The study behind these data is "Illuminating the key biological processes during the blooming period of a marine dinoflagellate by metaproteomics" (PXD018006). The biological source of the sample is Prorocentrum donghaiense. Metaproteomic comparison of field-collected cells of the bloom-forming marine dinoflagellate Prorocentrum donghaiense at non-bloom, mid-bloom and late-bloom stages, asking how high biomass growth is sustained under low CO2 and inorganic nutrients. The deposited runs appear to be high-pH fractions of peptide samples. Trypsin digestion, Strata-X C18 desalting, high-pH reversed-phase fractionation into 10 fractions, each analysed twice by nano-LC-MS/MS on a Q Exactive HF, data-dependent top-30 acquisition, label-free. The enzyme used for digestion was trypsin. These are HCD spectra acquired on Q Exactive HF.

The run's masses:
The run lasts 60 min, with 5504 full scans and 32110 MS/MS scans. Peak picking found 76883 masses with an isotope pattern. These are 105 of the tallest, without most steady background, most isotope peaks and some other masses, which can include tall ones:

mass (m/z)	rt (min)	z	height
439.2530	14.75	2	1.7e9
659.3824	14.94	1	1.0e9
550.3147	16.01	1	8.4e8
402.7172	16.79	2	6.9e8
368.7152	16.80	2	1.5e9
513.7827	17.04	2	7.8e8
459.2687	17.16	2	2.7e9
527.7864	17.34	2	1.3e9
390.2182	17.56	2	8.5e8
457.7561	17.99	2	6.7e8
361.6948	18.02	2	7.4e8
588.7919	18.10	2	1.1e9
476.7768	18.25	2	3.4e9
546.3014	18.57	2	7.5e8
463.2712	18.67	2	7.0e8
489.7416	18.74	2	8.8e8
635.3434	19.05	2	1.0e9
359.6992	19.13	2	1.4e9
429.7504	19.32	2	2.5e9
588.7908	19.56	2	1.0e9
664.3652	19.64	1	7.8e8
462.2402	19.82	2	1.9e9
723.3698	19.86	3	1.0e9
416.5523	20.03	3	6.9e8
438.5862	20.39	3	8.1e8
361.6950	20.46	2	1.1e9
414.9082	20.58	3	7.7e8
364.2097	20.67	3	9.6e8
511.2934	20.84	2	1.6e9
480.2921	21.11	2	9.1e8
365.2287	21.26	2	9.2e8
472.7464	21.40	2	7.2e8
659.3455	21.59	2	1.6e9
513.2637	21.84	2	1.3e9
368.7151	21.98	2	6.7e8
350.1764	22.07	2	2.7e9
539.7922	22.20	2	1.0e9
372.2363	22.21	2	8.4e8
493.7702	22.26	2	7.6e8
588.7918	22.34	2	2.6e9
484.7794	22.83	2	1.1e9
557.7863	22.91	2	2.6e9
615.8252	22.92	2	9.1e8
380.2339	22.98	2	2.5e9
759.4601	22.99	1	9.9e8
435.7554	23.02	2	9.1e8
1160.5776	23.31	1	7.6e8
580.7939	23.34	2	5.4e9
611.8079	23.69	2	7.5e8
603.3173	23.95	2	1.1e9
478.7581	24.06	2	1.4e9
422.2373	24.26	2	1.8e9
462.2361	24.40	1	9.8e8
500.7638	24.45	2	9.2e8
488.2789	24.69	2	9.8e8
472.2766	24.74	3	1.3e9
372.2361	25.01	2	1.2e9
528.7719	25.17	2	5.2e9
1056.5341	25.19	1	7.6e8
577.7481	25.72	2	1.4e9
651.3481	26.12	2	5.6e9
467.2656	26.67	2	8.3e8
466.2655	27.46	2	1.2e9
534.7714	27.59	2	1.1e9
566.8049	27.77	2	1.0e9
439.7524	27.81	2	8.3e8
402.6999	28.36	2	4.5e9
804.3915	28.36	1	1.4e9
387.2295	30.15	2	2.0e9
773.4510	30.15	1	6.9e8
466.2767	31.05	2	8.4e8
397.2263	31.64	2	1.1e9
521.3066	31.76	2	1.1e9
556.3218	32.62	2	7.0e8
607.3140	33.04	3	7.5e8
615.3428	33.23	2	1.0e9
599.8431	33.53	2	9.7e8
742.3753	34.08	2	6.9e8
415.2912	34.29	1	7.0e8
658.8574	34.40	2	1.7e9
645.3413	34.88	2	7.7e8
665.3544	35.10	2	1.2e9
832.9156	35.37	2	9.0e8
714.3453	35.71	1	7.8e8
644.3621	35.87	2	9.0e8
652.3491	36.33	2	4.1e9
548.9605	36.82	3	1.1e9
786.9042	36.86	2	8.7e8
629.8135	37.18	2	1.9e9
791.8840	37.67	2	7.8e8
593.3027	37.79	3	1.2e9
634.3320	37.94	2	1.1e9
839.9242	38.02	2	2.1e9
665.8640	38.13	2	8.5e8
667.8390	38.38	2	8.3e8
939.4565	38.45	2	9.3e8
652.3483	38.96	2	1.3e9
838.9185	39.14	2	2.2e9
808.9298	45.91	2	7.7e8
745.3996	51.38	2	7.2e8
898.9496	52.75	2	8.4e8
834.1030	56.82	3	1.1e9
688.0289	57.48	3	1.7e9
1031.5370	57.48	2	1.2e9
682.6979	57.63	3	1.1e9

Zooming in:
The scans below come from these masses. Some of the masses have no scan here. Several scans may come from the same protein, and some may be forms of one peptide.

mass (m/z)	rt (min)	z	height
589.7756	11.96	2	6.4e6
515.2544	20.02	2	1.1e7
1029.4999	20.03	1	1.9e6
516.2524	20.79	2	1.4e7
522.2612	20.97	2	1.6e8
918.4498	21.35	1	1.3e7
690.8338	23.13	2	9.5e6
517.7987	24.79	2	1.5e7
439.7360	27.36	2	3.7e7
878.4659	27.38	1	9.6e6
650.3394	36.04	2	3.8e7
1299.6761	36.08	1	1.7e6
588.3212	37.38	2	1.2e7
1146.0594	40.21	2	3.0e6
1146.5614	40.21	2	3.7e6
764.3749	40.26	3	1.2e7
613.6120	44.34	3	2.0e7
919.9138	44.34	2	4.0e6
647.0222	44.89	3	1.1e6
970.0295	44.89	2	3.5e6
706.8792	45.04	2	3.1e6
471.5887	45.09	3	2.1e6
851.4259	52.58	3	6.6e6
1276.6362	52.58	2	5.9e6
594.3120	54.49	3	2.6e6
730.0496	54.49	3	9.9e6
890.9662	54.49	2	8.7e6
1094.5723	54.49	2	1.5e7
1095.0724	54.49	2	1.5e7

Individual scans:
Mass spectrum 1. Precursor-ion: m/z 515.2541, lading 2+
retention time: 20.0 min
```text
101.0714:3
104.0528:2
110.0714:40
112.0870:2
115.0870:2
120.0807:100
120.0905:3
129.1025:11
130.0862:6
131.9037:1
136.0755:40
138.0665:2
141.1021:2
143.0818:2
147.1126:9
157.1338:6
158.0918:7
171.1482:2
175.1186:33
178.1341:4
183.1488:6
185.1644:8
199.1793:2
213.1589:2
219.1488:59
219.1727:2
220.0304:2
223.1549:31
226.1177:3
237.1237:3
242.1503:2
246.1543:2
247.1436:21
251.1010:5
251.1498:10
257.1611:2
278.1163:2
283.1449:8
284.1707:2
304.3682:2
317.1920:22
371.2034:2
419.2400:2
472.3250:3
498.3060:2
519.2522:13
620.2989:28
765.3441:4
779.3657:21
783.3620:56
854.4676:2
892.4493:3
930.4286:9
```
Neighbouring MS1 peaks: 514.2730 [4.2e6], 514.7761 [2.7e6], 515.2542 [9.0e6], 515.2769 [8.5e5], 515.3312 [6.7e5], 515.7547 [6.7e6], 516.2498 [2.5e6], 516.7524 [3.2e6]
Candidates:
1. VFYTSDAAR	99%
Protein: geranylgeranyl diphosphate reductase (PCOR1329_LOCUS83360, A0ABN9Y814, Prorocentrum cordatum)
What each peak is:
- 112.0870: immonium R-NH3
- 115.0870: int AA-CO
- 120.0807: immonium F
- 136.0755: immonium Y
- 143.0818: int AA
- 158.0918: y1-NH3
- 175.1186: y1
- 219.1488: a2
- 246.1543: y2
- 247.1436: b2
- 317.1920: y3
- 519.2522: y5
- 620.2989: y6
- 765.3441: y7-H2O
- 783.3620: y7
- 930.4286: y8

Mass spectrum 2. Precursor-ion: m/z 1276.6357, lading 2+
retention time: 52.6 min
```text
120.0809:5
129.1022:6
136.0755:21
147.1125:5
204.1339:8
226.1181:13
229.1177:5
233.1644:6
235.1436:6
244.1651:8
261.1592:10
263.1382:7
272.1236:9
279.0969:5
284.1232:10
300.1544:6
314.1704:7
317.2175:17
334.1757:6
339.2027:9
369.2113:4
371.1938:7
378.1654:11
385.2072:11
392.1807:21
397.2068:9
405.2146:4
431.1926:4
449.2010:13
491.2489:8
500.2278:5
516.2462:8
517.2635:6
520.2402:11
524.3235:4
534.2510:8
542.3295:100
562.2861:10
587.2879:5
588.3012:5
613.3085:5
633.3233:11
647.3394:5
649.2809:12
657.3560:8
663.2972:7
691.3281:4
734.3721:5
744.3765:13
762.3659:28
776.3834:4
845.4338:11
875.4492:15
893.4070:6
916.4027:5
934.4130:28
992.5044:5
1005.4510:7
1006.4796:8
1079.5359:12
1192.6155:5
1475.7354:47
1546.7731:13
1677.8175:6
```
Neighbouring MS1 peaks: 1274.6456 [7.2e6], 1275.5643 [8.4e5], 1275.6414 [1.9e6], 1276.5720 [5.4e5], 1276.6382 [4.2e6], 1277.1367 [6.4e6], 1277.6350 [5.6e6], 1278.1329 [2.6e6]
Candidates:
1. LDYVAAELMAPGEISFTSDPQLGK	99%
Protein: Uncharacterized protein (PCOR1329_LOCUS34936, A0ABN9T368, Prorocentrum cordatum)
What each peak is:
- 120.0809: immonium F
- 129.1022: y1-H2O
- 136.0755: immonium Y
- 147.1125: y1
- 204.1339: y2
- 226.1181: int PQ
- 229.1177: b2
- 235.1436: int YV-CO
- 263.1382: int YV
- 272.1236: int AAE
- 279.0969: int DY
- 284.1232: int PGE
- 300.1544: int GEI
- 314.1704: int AEL
- 317.2175: y3
- 334.1757: int YVA
- 339.2027: int PQL
- 371.1938: int VAAE
- 378.1654: int DYV
- 385.2072: int AAEL
- 392.1807: b3
- 397.2068: int PGEI
- 405.2146: int YVAA
- 449.2010: int DYVA
- 491.2489: b4
- 542.3295: y5
- 562.2861: b5
- 633.3233: b6
- 657.3560: y6
- 734.3721: a7
- 762.3659: b7
- 845.4338: y8
- 875.4492: b8
- 992.5044: y9
- 1079.5359: y10
- 1192.6155: y11
- 1475.7354: y14
- 1546.7731: y15
- 1677.8175: y16

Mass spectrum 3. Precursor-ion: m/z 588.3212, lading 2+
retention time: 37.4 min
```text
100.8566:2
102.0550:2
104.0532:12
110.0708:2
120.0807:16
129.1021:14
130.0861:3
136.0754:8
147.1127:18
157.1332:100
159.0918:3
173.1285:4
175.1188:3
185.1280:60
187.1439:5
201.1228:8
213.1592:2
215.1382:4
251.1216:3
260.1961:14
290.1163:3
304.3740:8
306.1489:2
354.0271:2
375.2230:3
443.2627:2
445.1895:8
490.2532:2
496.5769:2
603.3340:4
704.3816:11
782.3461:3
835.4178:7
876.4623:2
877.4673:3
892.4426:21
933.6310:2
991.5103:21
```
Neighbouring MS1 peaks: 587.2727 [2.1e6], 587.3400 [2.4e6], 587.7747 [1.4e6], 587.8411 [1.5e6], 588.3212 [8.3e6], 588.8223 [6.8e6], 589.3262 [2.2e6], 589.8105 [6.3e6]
Candidates: unassigned

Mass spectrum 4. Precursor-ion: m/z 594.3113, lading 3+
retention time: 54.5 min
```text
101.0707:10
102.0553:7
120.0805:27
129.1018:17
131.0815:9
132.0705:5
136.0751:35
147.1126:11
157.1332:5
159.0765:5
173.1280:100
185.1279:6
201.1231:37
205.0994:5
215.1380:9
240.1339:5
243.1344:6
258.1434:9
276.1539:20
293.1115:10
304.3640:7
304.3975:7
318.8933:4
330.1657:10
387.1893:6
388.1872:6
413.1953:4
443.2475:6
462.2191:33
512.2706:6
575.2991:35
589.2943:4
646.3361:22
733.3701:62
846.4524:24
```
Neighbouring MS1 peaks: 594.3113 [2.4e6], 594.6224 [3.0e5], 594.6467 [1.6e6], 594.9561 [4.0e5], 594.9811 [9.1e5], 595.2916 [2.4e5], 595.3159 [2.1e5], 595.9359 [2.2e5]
Candidates:
1. TVELYESLLSALGEEK	99%
Protein: GrpE protein homolog (PCOR1329_LOCUS52618, A0ABN9UXX8, Prorocentrum cordatum)
What each peak is:
- 102.0553: immonium E
- 129.1018: y1-H2O
- 131.0815: int SA-CO
- 136.0751: immonium Y
- 147.1126: y1
- 157.1332: int AL-CO
- 159.0765: int SA
- 173.1280: a2
- 185.1279: int AL
- 201.1231: b2
- 215.1380: int EL-CO
- 243.1344: int EL
- 258.1434: y2-H2O
- 276.1539: y2
- 293.1115: int YE
- 330.1657: b3
- 387.1893: y3-H2O
- 443.2475: b4
- 462.2191: y4
- 575.2991: y5
- 646.3361: y6
- 733.3701: y7
- 846.4524: y8

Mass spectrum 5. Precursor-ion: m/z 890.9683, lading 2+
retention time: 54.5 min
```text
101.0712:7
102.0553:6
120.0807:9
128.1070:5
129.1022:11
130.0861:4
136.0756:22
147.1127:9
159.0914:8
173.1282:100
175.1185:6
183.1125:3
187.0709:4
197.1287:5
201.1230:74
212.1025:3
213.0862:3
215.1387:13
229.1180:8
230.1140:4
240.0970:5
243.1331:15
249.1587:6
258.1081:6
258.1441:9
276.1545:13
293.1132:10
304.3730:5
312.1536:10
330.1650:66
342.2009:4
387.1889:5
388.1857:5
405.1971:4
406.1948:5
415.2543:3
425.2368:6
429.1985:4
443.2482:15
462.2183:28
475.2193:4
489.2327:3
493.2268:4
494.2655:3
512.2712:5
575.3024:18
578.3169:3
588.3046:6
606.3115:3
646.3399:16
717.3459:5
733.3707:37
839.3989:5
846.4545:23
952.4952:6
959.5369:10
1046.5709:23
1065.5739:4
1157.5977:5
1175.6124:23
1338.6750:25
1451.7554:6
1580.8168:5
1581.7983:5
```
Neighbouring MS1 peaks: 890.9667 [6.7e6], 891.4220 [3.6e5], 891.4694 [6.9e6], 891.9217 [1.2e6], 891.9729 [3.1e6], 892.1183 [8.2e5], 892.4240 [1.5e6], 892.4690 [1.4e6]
Same neutral mass as scan 4, at another charge and at about the same time. Recurring here: scan 4's b4, y1, y2, y4, y5, y6, y7 and y8.
Candidates:
1. TVELYESLLSALGEEK	99%
Protein: GrpE protein homolog (PCOR1329_LOCUS52618, A0ABN9UXX8, Prorocentrum cordatum)
What each peak is:
- 102.0553: immonium E
- 129.1022: y1-H2O
- 130.0861: y1-NH3
- 136.0756: immonium Y
- 147.1127: y1
- 173.1282: a2
- 183.1125: b2-H2O
- 187.0709: int GE
- 201.1230: b2
- 215.1387: int EL-CO
- 229.1180: int VE
- 243.1331: int EL
- 258.1441: y2-H2O
- 276.1545: y2
- 293.1132: int YE
- 312.1536: b3-H2O
- 330.1650: b3
- 342.2009: int VEL
- 387.1889: y3-H2O
- 388.1857: int ELY-H2O
- 405.1971: y3
- 406.1948: int ELY
- 415.2543: a4
- 425.2368: b4-H2O
- 429.1985: int LGEE
- 443.2482: b4
- 462.2183: y4
- 493.2268: int LYES
- 575.3024: y5
- 578.3169: a5
- 588.3046: y11++
- 606.3115: b5
- 646.3399: y6
- 717.3459: b6-H2O
- 733.3707: y7
- 846.4545: y8
- 959.5369: y9
- 1046.5709: y10
- 1157.5977: y11-H2O
- 1175.6124: y11
- 1338.6750: y12
- 1451.7554: y13

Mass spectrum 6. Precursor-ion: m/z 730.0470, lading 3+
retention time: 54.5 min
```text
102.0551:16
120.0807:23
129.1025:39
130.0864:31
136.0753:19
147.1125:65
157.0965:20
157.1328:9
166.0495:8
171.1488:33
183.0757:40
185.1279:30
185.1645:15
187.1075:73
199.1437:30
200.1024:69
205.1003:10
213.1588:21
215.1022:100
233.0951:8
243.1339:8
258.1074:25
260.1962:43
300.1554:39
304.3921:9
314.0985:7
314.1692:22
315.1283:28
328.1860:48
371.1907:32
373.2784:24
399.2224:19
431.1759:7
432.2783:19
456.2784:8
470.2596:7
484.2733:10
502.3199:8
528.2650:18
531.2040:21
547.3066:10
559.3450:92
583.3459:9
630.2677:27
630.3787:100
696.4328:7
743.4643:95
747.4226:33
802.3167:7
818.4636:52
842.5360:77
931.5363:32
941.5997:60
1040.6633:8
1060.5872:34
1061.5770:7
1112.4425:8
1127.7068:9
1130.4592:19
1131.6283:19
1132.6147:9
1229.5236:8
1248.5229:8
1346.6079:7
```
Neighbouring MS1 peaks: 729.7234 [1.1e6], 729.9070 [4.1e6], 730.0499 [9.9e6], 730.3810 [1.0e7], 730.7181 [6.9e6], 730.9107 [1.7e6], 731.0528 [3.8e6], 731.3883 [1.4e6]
Candidates:
1. AQDSEVGDGTTSVVVLAGELLK	99%
Protein: CCT-eta (PCOR1329_LOCUS71516, A0ABN9WXP4, Prorocentrum cordatum)
What each peak is:
- 102.0551: immonium E
- 129.1025: y1-H2O
- 130.0864: y1-NH3
- 147.1125: y1
- 157.0965: int VG
- 157.1328: int LA-CO
- 171.1488: int VV-CO
- 183.0757: b2-NH3
- 185.1279: int LA
- 185.1645: int VL-CO
- 187.1075: int SV
- 199.1437: int VV
- 200.1024: b2
- 213.1588: int VL
- 243.1339: int EL
- 258.1074: int AGE
- 260.1962: y2
- 300.1554: int GEL
- 315.1283: b3
- 371.1907: int LAGE
- 373.2784: y3
- 431.1759: int DSEV
- 502.3199: y4
- 531.2040: b5
- 559.3450: y5
- 630.2677: b6
- 630.3787: y6
- 743.4643: y7
- 802.3167: b8
- 842.5360: y8
- 941.5997: y9
- 1040.6633: y10
- 1127.7068: y11
- 1130.4592: b12-H2O
- 1229.5236: b13-H2O
- 1346.6079: b14

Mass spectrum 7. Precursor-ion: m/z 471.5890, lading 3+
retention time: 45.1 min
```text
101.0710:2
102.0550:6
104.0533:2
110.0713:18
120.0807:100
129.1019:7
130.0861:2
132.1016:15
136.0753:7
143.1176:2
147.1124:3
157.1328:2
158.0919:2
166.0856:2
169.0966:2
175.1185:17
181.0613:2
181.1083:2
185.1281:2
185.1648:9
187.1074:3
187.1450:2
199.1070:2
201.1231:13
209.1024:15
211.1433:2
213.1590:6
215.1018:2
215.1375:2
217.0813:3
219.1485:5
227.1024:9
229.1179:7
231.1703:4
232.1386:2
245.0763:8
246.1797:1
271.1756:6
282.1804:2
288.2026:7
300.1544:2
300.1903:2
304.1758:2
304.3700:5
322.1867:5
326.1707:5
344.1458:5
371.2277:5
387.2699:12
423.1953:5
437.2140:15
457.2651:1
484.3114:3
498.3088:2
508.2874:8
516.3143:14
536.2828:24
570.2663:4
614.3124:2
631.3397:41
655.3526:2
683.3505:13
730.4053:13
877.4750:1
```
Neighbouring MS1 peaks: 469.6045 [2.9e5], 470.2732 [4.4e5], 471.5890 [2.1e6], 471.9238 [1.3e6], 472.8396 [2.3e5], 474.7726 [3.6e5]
Candidates:
1. HAIDVFVDEVLR	99%
Protein: Pyruvate phosphate dikinase AMP/ATP-binding domain-containing protein (PCOR1329_LOCUS40041, A0ABN9TKT4, Prorocentrum cordatum)
What each peak is:
- 102.0550: immonium E
- 110.0713: immonium H
- 120.0807: immonium F
- 157.1328: int AI-CO
- 158.0919: y1-NH3
- 175.1185: y1
- 181.1083: a2
- 185.1281: int AI
- 185.1648: int VL-CO
- 187.1074: int DV-CO
- 201.1231: int ID-CO
- 209.1024: b2
- 213.1590: int VL
- 215.1018: int DV
- 217.0813: int DE-CO
- 229.1179: int ID
- 245.0763: int DE
- 271.1756: y2-NH3
- 288.2026: y2
- 300.1544: int AID
- 304.1758: b3-H2O
- 322.1867: b3
- 344.1458: int VDE
- 387.2699: y3
- 437.2140: b4
- 508.2874: a5
- 516.3143: y4
- 536.2828: b5
- 614.3124: y5-NH3
- 631.3397: y5
- 655.3526: a6
- 683.3505: b6
- 730.4053: y6
- 877.4750: y7

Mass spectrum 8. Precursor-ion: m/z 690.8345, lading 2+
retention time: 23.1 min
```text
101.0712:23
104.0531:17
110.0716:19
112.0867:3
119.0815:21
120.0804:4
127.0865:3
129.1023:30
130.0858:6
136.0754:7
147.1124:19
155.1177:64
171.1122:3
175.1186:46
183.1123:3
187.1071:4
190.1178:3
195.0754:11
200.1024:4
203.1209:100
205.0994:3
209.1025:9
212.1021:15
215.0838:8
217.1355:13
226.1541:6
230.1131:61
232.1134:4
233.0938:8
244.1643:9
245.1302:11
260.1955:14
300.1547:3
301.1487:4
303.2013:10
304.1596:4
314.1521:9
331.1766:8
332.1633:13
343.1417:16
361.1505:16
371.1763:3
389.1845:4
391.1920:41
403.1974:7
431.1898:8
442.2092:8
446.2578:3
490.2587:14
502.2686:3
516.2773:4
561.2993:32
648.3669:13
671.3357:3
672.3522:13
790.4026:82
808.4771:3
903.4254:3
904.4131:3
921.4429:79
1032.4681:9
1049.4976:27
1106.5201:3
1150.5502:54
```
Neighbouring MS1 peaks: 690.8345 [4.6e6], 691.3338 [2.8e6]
Candidates:
1. VMTQMTQAVSER	99%
Protein: Centrosomal protein of 162 kDa (PCOR1329_LOCUS10116, A0ABN9QDH4, Prorocentrum cordatum)
What each peak is:
- 101.0712: immonium Q
- 104.0531: immonium M
- 112.0867: immonium R-NH3
- 171.1122: int AV
- 175.1186: y1
- 187.1071: int VS
- 200.1024: int QA
- 203.1209: a2
- 205.0994: int MT-CO
- 212.1021: int TQ-H2O
- 215.0838: int MT-H2O
- 230.1131: int TQ
- 233.0938: int MT
- 301.1487: int TQA
- 304.1596: y2
- 314.1521: b3-H2O
- 332.1633: b3
- 343.1417: int MTQ-H2O
- 361.1505: int MTQ
- 391.1920: y3
- 442.2092: b4-H2O
- 490.2587: y4
- 561.2993: y5
- 790.4026: y7
- 903.4254: y8-H2O
- 904.4131: y8-NH3
- 921.4429: y8
- 1032.4681: y9-NH3
- 1049.4976: y9
- 1150.5502: y10

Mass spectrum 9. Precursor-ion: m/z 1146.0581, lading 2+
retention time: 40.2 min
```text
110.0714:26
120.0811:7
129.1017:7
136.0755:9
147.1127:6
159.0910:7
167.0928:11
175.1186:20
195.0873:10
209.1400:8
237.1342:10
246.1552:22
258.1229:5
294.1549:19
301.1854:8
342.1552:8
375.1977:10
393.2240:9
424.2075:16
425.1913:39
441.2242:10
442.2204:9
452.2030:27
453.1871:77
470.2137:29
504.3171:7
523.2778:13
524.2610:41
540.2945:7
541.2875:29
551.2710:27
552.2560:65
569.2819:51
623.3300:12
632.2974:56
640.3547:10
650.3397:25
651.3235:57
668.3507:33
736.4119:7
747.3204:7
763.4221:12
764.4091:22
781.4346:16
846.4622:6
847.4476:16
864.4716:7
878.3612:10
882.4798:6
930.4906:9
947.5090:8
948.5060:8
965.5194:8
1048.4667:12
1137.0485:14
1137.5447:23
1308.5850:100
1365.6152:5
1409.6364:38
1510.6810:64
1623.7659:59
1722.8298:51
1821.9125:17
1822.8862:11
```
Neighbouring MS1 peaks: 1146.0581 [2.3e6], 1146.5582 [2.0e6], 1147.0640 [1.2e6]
Candidates:
1. QFGHVVLTTPYGIMDQEEAR	99%
Protein: 40S ribosomal protein S15a (PCOR1329_LOCUS14611, A0ABN9QSW1, Prorocentrum cordatum)
What each peak is:
- 110.0714: immonium H
- 120.0811: immonium F
- 136.0755: immonium Y
- 167.0928: int GH-CO
- 175.1186: y1
- 195.0873: int GH
- 209.1400: int HV-CO
- 237.1342: int HV
- 246.1552: y2
- 258.1229: b2-H2O
- 294.1549: int GHV
- 342.1552: int FGH
- 375.1977: y3
- 393.2240: int GHVV
- 441.2242: int FGHV
- 442.2204: a4
- 452.2030: b4-H2O
- 453.1871: b4-NH3
- 470.2137: b4
- 541.2875: a5
- 551.2710: b5-H2O
- 552.2560: b5-NH3
- 569.2819: b5
- 632.2974: y5
- 640.3547: a6
- 650.3397: b6-H2O
- 651.3235: b6-NH3
- 668.3507: b6
- 747.3204: y6
- 763.4221: b7-H2O
- 764.4091: b7-NH3
- 781.4346: b7
- 864.4716: b8-H2O
- 878.3612: y7
- 882.4798: b8
- 965.5194: b9-H2O
- 1048.4667: y9
- 1137.0485: p-H2O++
- 1137.5447: p-NH3++
- 1308.5850: y11
- 1409.6364: y12
- 1510.6810: y13
- 1623.7659: y14
- 1722.8298: y15
- 1821.9125: y16

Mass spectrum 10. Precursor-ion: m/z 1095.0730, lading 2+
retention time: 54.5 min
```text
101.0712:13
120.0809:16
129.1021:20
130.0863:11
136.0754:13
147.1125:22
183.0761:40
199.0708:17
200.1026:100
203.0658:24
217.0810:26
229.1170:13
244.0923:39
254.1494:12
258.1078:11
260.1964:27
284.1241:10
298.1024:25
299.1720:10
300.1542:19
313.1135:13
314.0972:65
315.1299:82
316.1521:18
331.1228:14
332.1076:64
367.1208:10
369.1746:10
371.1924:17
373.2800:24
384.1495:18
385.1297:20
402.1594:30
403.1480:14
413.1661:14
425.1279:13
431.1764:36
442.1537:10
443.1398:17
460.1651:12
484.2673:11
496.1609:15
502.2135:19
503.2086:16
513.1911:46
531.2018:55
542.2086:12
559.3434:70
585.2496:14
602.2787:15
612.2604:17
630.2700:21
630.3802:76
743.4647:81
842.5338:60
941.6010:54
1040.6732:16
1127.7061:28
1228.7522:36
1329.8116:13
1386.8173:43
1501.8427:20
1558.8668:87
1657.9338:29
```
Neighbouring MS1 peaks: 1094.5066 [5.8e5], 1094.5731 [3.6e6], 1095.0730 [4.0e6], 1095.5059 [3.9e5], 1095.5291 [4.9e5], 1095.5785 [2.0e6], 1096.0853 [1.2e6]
Candidates:
1. AQDSEVGDGTTSVVVLAGELLK with an M+1 precursor	99%
Protein: CCT-eta (PCOR1329_LOCUS71516, A0ABN9WXP4, Prorocentrum cordatum)
What each peak is:
- 101.0712: immonium Q
- 129.1021: y1-H2O
- 130.0863: y1-NH3
- 147.1125: y1
- 183.0761: b2-NH3
- 199.0708: int SE-H2O
- 200.1026: b2
- 203.0658: int DS
- 217.0810: int SE
- 229.1170: int EV
- 244.0923: int QD
- 258.1078: int AGE
- 260.1964: y2
- 298.1024: b3-NH3
- 300.1542: int GEL
- 313.1135: int QDS-H2O
- 314.0972: int DSE-H2O
- 315.1299: b3
- 316.1521: int SEV
- 331.1228: int QDS
- 332.1076: int DSE
- 371.1924: int LAGE
- 373.2800: y3
- 384.1495: b4-H2O
- 402.1594: b4
- 431.1764: int DSEV
- 460.1651: int QDSE
- 503.2086: a5
- 513.1911: b5-H2O
- 531.2018: b5
- 559.3434: y5
- 602.2787: a6
- 612.2604: b6-H2O
- 630.2700: b6
- 630.3802: y6
- 743.4647: y7
- 842.5338: y8
- 941.6010: y9
- 1040.6732: y10
- 1127.7061: y11
- 1228.7522: y12
- 1386.8173: y14
- 1501.8427: y15
- 1558.8668: y16
- 1657.9338: y17

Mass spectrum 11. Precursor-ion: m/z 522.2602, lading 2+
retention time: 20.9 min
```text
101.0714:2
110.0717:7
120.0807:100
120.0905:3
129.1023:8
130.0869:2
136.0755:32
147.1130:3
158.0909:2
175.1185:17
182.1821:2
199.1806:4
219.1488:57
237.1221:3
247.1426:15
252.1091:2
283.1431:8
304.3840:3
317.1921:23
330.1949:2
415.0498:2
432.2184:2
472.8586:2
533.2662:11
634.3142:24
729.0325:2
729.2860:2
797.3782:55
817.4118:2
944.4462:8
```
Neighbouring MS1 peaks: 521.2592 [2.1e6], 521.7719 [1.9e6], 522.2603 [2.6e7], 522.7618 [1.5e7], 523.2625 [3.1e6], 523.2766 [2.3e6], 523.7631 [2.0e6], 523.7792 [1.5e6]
Candidates: no confident match

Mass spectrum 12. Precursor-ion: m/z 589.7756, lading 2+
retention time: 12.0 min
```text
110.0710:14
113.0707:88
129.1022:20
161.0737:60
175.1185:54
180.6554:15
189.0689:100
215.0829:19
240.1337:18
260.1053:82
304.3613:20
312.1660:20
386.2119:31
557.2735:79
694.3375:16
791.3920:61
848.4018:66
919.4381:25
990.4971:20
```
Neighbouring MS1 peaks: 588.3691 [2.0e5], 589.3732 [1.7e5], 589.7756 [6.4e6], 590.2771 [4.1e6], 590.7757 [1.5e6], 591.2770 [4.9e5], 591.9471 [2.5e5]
Candidates:
1. GMAAGPHGNPNR	99%
Protein: Peptidase (PCOR1329_LOCUS8275, A0ABN9Q6M1, Prorocentrum cordatum)
What each peak is:
- 110.0710: immonium H
- 161.0737: a2
- 175.1185: y1
- 189.0689: b2
- 260.1053: b3
- 386.2119: y3
- 557.2735: y5
- 694.3375: y6
- 791.3920: y7
- 848.4018: y8
- 919.4381: y9
- 990.4971: y10

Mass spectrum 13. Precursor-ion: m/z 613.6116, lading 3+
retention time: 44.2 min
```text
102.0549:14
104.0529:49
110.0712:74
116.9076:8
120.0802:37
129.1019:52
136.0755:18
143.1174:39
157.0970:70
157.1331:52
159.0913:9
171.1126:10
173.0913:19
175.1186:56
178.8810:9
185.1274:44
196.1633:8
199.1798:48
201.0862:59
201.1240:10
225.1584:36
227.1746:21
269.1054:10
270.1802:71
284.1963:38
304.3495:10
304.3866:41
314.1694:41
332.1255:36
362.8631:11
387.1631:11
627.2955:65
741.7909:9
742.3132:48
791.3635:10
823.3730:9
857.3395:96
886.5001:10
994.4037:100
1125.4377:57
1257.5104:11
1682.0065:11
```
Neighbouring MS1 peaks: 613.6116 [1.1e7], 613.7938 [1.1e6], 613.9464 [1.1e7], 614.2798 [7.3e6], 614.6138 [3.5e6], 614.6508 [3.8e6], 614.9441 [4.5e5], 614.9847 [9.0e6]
Candidates:
1. VGLLAEMMHDDGTMYR	95%
2. VGILAEMMHDDGTMYR	5%
The I/L forms fit the peaks equally well.
Protein: 3,4-dihydroxy-2-butanone 4-phosphate synthase (PCOR1329_LOCUS33363, A0ABN9SWX6, Prorocentrum cordatum)
What each peak is for the leading candidate:
- 102.0549: immonium E
- 104.0529: immonium M
- 110.0712: immonium H
- 129.1019: a2
- 136.0755: immonium Y
- 143.1174: int GL-CO
- 157.0970: b2
- 157.1331: int LA-CO
- 171.1126: int GL
- 173.0913: int AE-CO
- 175.1186: y1
- 185.1274: int LA
- 199.1798: int LL-CO
- 201.0862: int AE
- 227.1746: int LL
- 269.1054: int MH
- 270.1802: b3
- 284.1963: int GLL
- 314.1694: int LAE
- 332.1255: int AEM
- 627.2955: y5
- 742.3132: y6
- 857.3395: y7
- 994.4037: y8
- 1125.4377: y9

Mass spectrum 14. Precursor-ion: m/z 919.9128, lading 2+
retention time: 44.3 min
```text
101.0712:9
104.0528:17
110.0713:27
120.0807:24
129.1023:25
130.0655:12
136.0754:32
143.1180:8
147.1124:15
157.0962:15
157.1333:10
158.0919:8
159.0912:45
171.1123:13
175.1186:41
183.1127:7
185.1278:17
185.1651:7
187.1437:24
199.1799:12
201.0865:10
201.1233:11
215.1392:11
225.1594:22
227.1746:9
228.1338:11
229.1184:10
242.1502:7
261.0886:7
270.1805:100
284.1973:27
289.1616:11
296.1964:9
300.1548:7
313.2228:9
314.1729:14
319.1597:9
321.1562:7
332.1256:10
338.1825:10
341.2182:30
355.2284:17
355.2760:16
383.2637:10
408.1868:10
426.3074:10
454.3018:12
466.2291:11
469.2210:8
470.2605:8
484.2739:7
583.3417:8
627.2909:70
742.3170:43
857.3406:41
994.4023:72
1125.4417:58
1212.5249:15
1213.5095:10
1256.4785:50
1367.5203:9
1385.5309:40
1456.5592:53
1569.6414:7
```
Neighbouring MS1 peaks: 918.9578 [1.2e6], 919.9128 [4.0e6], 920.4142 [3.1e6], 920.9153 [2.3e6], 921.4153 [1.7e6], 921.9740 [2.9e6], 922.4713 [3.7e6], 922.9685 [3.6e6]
The same neutral mass as scan 13, at another charge and at about the same time. The peaks in common include that scan's b2, b3, y1, y5, y6, y7, y8 and y9.
Candidates:
1. VGLLAEMMHDDGTMYR	95%
2. VGILAEMMHDDGTMYR	5%
The I/L forms fit the peaks equally well.
Protein: 3,4-dihydroxy-2-butanone 4-phosphate synthase (PCOR1329_LOCUS33363, A0ABN9SWX6, Prorocentrum cordatum)
What each peak is for the leading candidate:
- 104.0528: immonium M
- 110.0713: immonium H
- 129.1023: a2
- 136.0754: immonium Y
- 143.1180: int GL-CO
- 157.0962: b2
- 157.1333: int LA-CO
- 158.0919: y1-NH3
- 171.1123: int GL
- 175.1186: y1
- 185.1278: int LA
- 199.1799: int LL-CO
- 201.0865: int AE
- 227.1746: int LL
- 261.0886: int EM
- 270.1805: b3
- 284.1973: int GLL
- 321.1562: y2-NH3
- 332.1256: int AEM
- 338.1825: y2
- 383.2637: b4
- 426.3074: a5
- 454.3018: b5
- 469.2210: y3
- 583.3417: b6
- 627.2909: y5
- 742.3170: y6
- 857.3406: y7
- 994.4023: y8
- 1125.4417: y9
- 1212.5249: b11
- 1256.4785: y10
- 1367.5203: y11-H2O
- 1385.5309: y11
- 1456.5592: y12
- 1569.6414: y13

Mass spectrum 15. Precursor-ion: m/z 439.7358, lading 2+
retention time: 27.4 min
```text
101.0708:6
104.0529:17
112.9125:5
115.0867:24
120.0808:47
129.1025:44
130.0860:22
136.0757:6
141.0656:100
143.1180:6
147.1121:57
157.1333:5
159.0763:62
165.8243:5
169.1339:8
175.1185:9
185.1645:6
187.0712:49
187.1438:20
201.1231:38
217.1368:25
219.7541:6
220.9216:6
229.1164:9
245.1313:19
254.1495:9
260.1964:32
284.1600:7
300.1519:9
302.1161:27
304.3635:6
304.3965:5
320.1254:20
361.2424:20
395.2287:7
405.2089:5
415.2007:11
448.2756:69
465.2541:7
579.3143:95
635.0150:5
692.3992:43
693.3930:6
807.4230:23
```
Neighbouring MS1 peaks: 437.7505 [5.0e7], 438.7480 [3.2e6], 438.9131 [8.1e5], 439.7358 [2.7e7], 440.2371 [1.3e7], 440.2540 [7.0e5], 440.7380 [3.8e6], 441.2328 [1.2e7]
Candidates:
1. ADIMSTLK	99%
Protein: Uncharacterized protein (PCOR1329_LOCUS6440, A0ABN9PYR0, Prorocentrum cordatum)
What each peak is:
- 104.0529: immonium M
- 129.1025: y1-H2O
- 130.0860: y1-NH3
- 147.1121: y1
- 159.0763: a2
- 187.0712: b2
- 201.1231: int DI-CO
- 217.1368: int IM-CO
- 229.1164: int DI
- 245.1313: int IM
- 260.1964: y2
- 300.1519: b3
- 302.1161: int MST-H2O
- 320.1254: int MST
- 361.2424: y3
- 448.2756: y4
- 579.3143: y5
- 692.3992: y6
- 807.4230: y7

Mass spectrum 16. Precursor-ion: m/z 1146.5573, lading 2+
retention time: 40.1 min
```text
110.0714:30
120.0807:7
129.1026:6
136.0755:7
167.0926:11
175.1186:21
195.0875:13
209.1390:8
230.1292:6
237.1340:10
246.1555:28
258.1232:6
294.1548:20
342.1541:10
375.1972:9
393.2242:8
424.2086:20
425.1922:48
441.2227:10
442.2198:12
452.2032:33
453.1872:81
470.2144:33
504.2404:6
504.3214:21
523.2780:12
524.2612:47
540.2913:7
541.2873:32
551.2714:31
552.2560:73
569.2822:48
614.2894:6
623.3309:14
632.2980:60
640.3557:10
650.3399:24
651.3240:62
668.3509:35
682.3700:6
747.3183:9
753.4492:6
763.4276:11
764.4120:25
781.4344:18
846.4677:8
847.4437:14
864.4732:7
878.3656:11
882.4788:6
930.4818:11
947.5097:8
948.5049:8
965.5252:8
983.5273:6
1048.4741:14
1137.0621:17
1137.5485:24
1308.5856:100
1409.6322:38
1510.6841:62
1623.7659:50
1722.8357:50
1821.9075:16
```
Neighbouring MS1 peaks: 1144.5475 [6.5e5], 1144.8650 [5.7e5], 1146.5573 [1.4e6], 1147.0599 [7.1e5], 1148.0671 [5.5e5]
Candidates:
1. QFGHVVLTTPYGIMDQEEAR with an M+1 precursor	99%
Protein: 40S ribosomal protein S15a (PCOR1329_LOCUS14611, A0ABN9QSW1, Prorocentrum cordatum)
What each peak is:
- 110.0714: immonium H
- 120.0807: immonium F
- 136.0755: immonium Y
- 167.0926: int GH-CO
- 175.1186: y1
- 195.0875: int GH
- 209.1390: int HV-CO
- 237.1340: int HV
- 246.1555: y2
- 258.1232: b2-H2O
- 294.1548: int GHV
- 342.1541: int FGH
- 375.1972: y3
- 393.2242: int GHVV
- 441.2227: int FGHV
- 442.2198: a4
- 452.2032: b4-H2O
- 453.1872: b4-NH3
- 470.2144: b4
- 504.2404: y4
- 541.2873: a5
- 551.2714: b5-H2O
- 552.2560: b5-NH3
- 569.2822: b5
- 614.2894: y5-H2O
- 632.2980: y5
- 640.3557: a6
- 650.3399: b6-H2O
- 651.3240: b6-NH3
- 668.3509: b6
- 747.3183: y6
- 763.4276: b7-H2O
- 764.4120: b7-NH3
- 781.4344: b7
- 864.4732: b8-H2O
- 878.3656: y7
- 882.4788: b8
- 965.5252: b9-H2O
- 983.5273: b9
- 1048.4741: y9
- 1137.0621: p-H2O++
- 1137.5485: p-NH3++
- 1308.5856: y11
- 1409.6322: y12
- 1510.6841: y13
- 1623.7659: y14
- 1722.8357: y15
- 1821.9075: y16

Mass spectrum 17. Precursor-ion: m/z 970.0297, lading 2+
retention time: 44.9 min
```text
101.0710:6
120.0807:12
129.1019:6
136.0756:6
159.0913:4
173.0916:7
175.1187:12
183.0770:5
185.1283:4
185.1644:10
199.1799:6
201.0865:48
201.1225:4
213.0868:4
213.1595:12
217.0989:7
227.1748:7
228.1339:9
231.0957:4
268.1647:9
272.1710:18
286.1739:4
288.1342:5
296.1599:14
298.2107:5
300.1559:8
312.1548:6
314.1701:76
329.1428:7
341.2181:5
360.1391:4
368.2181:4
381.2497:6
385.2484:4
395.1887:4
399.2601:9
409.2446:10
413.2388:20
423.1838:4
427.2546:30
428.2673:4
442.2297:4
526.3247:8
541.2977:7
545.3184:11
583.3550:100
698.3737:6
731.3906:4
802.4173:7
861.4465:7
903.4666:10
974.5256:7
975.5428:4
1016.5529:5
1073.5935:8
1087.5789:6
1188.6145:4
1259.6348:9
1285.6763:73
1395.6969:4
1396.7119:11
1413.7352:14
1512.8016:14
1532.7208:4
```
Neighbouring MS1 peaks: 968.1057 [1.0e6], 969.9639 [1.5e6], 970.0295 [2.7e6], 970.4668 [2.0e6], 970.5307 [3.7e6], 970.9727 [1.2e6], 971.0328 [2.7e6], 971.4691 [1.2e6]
Candidates:
1. EAIIVQPDVIYDPTLPR	99%
Protein: TFIIS-type domain-containing protein (PCOR1329_LOCUS74602, A0ABN9XDT5, Prorocentrum cordatum)
What each peak is:
- 101.0710: immonium Q
- 136.0756: immonium Y
- 173.0916: a2
- 175.1187: y1
- 183.0770: b2-H2O
- 185.1283: int AI
- 185.1644: int IV-CO
- 199.1799: int II-CO
- 201.0865: b2
- 213.0868: int PD
- 213.1595: int IV
- 227.1748: int II
- 228.1339: int VQ
- 272.1710: y2
- 286.1739: a3
- 296.1599: b3-H2O
- 298.2107: int AII
- 312.1548: int PDV
- 314.1701: b3
- 341.2181: int IVQ
- 399.2601: a4
- 409.2446: b4-H2O
- 427.2546: b4
- 526.3247: b5
- 583.3550: y5
- 861.4465: y7
- 974.5256: y8
- 1073.5935: y9
- 1188.6145: y10
- 1285.6763: y11
- 1396.7119: y12-NH3
- 1413.7352: y12
- 1512.8016: y13

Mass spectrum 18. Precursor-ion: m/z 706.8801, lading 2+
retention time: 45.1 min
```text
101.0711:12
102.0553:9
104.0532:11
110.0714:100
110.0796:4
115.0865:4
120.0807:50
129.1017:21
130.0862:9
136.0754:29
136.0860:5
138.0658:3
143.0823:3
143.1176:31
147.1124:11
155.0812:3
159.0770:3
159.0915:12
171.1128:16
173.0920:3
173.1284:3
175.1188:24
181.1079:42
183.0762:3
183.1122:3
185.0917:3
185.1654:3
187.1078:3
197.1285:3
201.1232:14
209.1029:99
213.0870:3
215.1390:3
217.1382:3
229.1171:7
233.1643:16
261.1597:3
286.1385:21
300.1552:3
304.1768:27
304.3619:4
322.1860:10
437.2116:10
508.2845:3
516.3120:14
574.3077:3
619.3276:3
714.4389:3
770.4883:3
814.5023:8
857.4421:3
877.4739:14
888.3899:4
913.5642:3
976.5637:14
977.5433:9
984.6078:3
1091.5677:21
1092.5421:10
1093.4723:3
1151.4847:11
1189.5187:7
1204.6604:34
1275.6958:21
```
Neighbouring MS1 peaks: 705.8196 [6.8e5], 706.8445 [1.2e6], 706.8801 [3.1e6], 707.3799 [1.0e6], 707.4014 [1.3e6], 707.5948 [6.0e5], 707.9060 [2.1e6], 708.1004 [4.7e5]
The same neutral mass as scan 7, at another charge and at about the same time. Shared peaks include scan 7's b2, b3, b4, y1, y4 and y7.
Candidates:
1. HAIDVFVDEVLR	99%
Protein: Pyruvate phosphate dikinase AMP/ATP-binding domain-containing protein (PCOR1329_LOCUS40041, A0ABN9TKT4, Prorocentrum cordatum)
What each peak is:
- 102.0553: immonium E
- 110.0714: immonium H
- 120.0807: immonium F
- 175.1188: y1
- 181.1079: a2
- 201.1232: int ID-CO
- 209.1029: b2
- 229.1171: int ID
- 300.1552: int AID
- 304.1768: b3-H2O
- 322.1860: b3
- 437.2116: b4
- 516.3120: y4
- 877.4739: y7
- 1091.5677: y9
- 1204.6604: y10
- 1275.6958: y11

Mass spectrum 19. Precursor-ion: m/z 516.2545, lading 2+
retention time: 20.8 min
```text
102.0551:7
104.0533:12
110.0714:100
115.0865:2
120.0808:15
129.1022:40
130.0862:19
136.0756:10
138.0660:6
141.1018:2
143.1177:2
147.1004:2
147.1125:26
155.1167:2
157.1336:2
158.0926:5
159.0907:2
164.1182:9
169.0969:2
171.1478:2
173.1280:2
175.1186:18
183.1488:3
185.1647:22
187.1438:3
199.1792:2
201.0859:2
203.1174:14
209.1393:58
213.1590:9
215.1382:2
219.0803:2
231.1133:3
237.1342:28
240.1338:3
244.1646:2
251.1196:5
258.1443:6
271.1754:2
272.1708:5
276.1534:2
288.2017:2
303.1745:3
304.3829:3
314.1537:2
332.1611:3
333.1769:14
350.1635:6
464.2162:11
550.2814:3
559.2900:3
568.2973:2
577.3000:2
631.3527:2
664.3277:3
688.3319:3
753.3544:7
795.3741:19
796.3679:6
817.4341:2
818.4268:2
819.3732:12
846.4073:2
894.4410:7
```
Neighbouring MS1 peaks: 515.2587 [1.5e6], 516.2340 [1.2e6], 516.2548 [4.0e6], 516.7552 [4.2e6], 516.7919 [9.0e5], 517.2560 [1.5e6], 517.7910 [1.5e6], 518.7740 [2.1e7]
Candidates:
1. HVMSIMGEK	99%
Protein: Calmodulin (PCOR1329_LOCUS66625, A0ABN9WHD7, Prorocentrum cordatum)
What each peak is:
- 102.0551: immonium E
- 104.0533: immonium M
- 110.0714: immonium H
- 129.1022: y1-H2O
- 130.0862: y1-NH3
- 147.1125: y1
- 209.1393: a2
- 219.0803: int MS
- 231.1133: int VM
- 237.1342: b2
- 258.1443: y2-H2O
- 276.1534: y2
- 314.1537: int MSI-H2O
- 332.1611: int MSI
- 333.1769: y3
- 350.1635: b6++
- 464.2162: y4
- 550.2814: b5-H2O
- 559.2900: y5-H2O
- 568.2973: b5
- 577.3000: y5
- 664.3277: y6
- 795.3741: y7
- 894.4410: y8

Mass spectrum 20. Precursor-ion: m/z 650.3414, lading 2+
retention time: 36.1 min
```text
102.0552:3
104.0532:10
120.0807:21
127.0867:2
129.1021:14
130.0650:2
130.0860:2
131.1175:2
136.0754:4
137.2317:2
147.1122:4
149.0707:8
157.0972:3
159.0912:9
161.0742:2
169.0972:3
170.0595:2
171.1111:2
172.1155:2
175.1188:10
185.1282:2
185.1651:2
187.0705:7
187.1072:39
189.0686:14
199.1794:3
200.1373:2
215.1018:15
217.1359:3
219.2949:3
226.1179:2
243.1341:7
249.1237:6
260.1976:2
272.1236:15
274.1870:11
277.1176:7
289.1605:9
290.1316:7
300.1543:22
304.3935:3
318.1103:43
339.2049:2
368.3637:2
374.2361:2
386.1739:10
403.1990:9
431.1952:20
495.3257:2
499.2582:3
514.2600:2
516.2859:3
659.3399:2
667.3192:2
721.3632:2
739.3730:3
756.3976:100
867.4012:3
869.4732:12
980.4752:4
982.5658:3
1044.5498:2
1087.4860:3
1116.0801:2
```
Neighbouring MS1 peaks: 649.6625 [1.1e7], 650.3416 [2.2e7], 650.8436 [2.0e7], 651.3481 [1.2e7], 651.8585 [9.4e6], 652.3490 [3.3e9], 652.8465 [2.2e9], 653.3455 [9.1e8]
Candidates:
1. MGELIPQLENR	99%
Protein: Signal recognition particle 19 kDa protein (PCOR1329_LOCUS49467, A0ABN9UL05, Prorocentrum cordatum)
What each peak is:
- 102.0552: immonium E
- 104.0532: immonium M
- 161.0742: a2
- 175.1188: y1
- 187.0705: int GE
- 189.0686: b2
- 226.1179: int PQ
- 243.1341: int EL
- 289.1605: y2
- 300.1543: int GEL
- 318.1103: b3
- 403.1990: a4
- 431.1952: b4
- 514.2600: y4-NH3
- 659.3399: y5
- 739.3730: y6-NH3
- 756.3976: y6
- 869.4732: y7
- 982.5658: y8

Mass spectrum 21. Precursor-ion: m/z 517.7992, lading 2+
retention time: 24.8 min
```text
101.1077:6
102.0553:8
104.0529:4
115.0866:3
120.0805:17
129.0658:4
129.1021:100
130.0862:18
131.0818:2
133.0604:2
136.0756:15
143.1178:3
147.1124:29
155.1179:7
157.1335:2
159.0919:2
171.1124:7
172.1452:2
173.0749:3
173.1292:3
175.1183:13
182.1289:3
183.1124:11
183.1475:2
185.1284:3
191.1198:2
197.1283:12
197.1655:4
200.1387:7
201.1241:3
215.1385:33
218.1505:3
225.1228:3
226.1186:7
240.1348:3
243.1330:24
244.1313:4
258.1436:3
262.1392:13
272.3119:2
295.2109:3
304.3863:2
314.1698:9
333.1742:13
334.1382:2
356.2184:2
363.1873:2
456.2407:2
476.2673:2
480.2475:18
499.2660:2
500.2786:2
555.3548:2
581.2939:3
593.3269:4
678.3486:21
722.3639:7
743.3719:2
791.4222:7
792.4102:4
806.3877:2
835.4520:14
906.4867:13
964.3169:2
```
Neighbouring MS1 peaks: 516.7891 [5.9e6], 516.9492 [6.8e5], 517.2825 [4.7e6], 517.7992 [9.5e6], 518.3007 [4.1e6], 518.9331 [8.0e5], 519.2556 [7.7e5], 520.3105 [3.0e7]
Candidates:
1. KALEIFADK	99%
Protein: 6-phosphogluconolactonase (PCOR1329_LOCUS80338, A0ABN9XVY6, Prorocentrum cordatum)
What each peak is:
- 101.1077: a1
- 102.0553: immonium E
- 120.0805: immonium F
- 129.1021: y1-H2O
- 130.0862: y1-NH3
- 147.1124: y1
- 172.1452: a2
- 182.1289: b2-H2O
- 183.1124: b2-NH3
- 200.1387: b2
- 244.1313: y2-H2O
- 262.1392: y2
- 295.2109: b3-H2O
- 314.1698: int ALE
- 333.1742: y3
- 334.1382: int FAD
- 356.2184: int LEI
- 480.2475: y4
- 555.3548: b5
- 593.3269: y5
- 722.3639: y6
- 835.4520: y7
- 906.4867: y8

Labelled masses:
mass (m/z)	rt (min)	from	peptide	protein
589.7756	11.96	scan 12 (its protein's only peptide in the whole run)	GMAAGPHGNPNR	Peptidase (A0ABN9Q6M1) (rests on one peptide)
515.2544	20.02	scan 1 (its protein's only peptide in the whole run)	VFYTSDAAR	geranylgeranyl diphosphate reductase (A0ABN9Y814) (rests on one peptide)
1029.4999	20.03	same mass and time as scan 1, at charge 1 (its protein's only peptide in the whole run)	VFYTSDAAR	geranylgeranyl diphosphate reductase (A0ABN9Y814) (rests on one peptide)
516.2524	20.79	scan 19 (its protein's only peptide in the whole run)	HVMSIMGEK	Calmodulin (A0ABN9WHD7) (rests on one peptide)
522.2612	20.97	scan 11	no label	-
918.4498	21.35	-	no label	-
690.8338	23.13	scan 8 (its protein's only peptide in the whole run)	VMTQMTQAVSER	Centrosomal protein of 162 kDa (A0ABN9QDH4) (rests on one peptide)
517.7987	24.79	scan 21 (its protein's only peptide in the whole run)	KALEIFADK	6-phosphogluconolactonase (A0ABN9XVY6) (rests on one peptide)
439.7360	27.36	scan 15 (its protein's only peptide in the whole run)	ADIMSTLK	Uncharacterized protein (A0ABN9PYR0) (rests on one peptide)
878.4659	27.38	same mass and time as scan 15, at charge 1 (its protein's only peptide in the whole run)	ADIMSTLK	Uncharacterized protein (A0ABN9PYR0) (rests on one peptide)
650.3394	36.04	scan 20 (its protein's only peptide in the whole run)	MGELIPQLENR	Signal recognition particle 19 kDa protein (A0ABN9UL05) (rests on one peptide)
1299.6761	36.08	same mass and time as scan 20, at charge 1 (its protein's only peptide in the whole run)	MGELIPQLENR	Signal recognition particle 19 kDa protein (A0ABN9UL05) (rests on one peptide)
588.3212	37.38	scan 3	no label	-
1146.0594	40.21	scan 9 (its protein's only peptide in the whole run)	QFGHVVLTTPYGIMDQEEAR	40S ribosomal protein S15a (A0ABN9QSW1) (rests on one peptide)
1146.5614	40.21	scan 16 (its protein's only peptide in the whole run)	QFGHVVLTTPYGIMDQEEAR with an M+1 precursor	40S ribosomal protein S15a (A0ABN9QSW1) (rests on one peptide)
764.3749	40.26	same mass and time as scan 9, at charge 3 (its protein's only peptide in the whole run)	QFGHVVLTTPYGIMDQEEAR	40S ribosomal protein S15a (A0ABN9QSW1) (rests on one peptide)
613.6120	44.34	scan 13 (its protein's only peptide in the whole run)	VGLLAEMMHDDGTMYR	3,4-dihydroxy-2-butanone 4-phosphate synthase (A0ABN9SWX6) (rests on one peptide)
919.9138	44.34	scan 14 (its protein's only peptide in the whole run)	VGLLAEMMHDDGTMYR	3,4-dihydroxy-2-butanone 4-phosphate synthase (A0ABN9SWX6) (rests on one peptide)
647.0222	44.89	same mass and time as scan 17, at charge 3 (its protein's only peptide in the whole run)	EAIIVQPDVIYDPTLPR	TFIIS-type domain-containing protein (A0ABN9XDT5) (rests on one peptide)
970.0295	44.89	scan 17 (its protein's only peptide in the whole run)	EAIIVQPDVIYDPTLPR	TFIIS-type domain-containing protein (A0ABN9XDT5) (rests on one peptide)
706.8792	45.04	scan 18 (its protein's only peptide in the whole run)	HAIDVFVDEVLR	Pyruvate phosphate dikinase AMP/ATP-binding domain-containing protein (A0ABN9TKT4) (rests on one peptide)
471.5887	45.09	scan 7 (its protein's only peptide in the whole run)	HAIDVFVDEVLR	Pyruvate phosphate dikinase AMP/ATP-binding domain-containing protein (A0ABN9TKT4) (rests on one peptide)
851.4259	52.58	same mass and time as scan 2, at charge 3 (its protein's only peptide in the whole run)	LDYVAAELMAPGEISFTSDPQLGK	Uncharacterized protein (A0ABN9T368) (rests on one peptide)
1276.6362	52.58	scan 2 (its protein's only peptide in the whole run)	LDYVAAELMAPGEISFTSDPQLGK	Uncharacterized protein (A0ABN9T368) (rests on one peptide)
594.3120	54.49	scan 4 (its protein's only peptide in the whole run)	TVELYESLLSALGEEK	GrpE protein homolog (A0ABN9UXX8) (rests on one peptide)
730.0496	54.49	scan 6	AQDSEVGDGTTSVVVLAGELLK	CCT-eta (A0ABN9WXP4)
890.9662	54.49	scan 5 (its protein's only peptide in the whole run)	TVELYESLLSALGEEK	GrpE protein homolog (A0ABN9UXX8) (rests on one peptide)
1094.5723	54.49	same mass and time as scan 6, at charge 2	AQDSEVGDGTTSVVVLAGELLK	CCT-eta (A0ABN9WXP4)
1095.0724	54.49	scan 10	AQDSEVGDGTTSVVVLAGELLK with an M+1 precursor	CCT-eta (A0ABN9WXP4)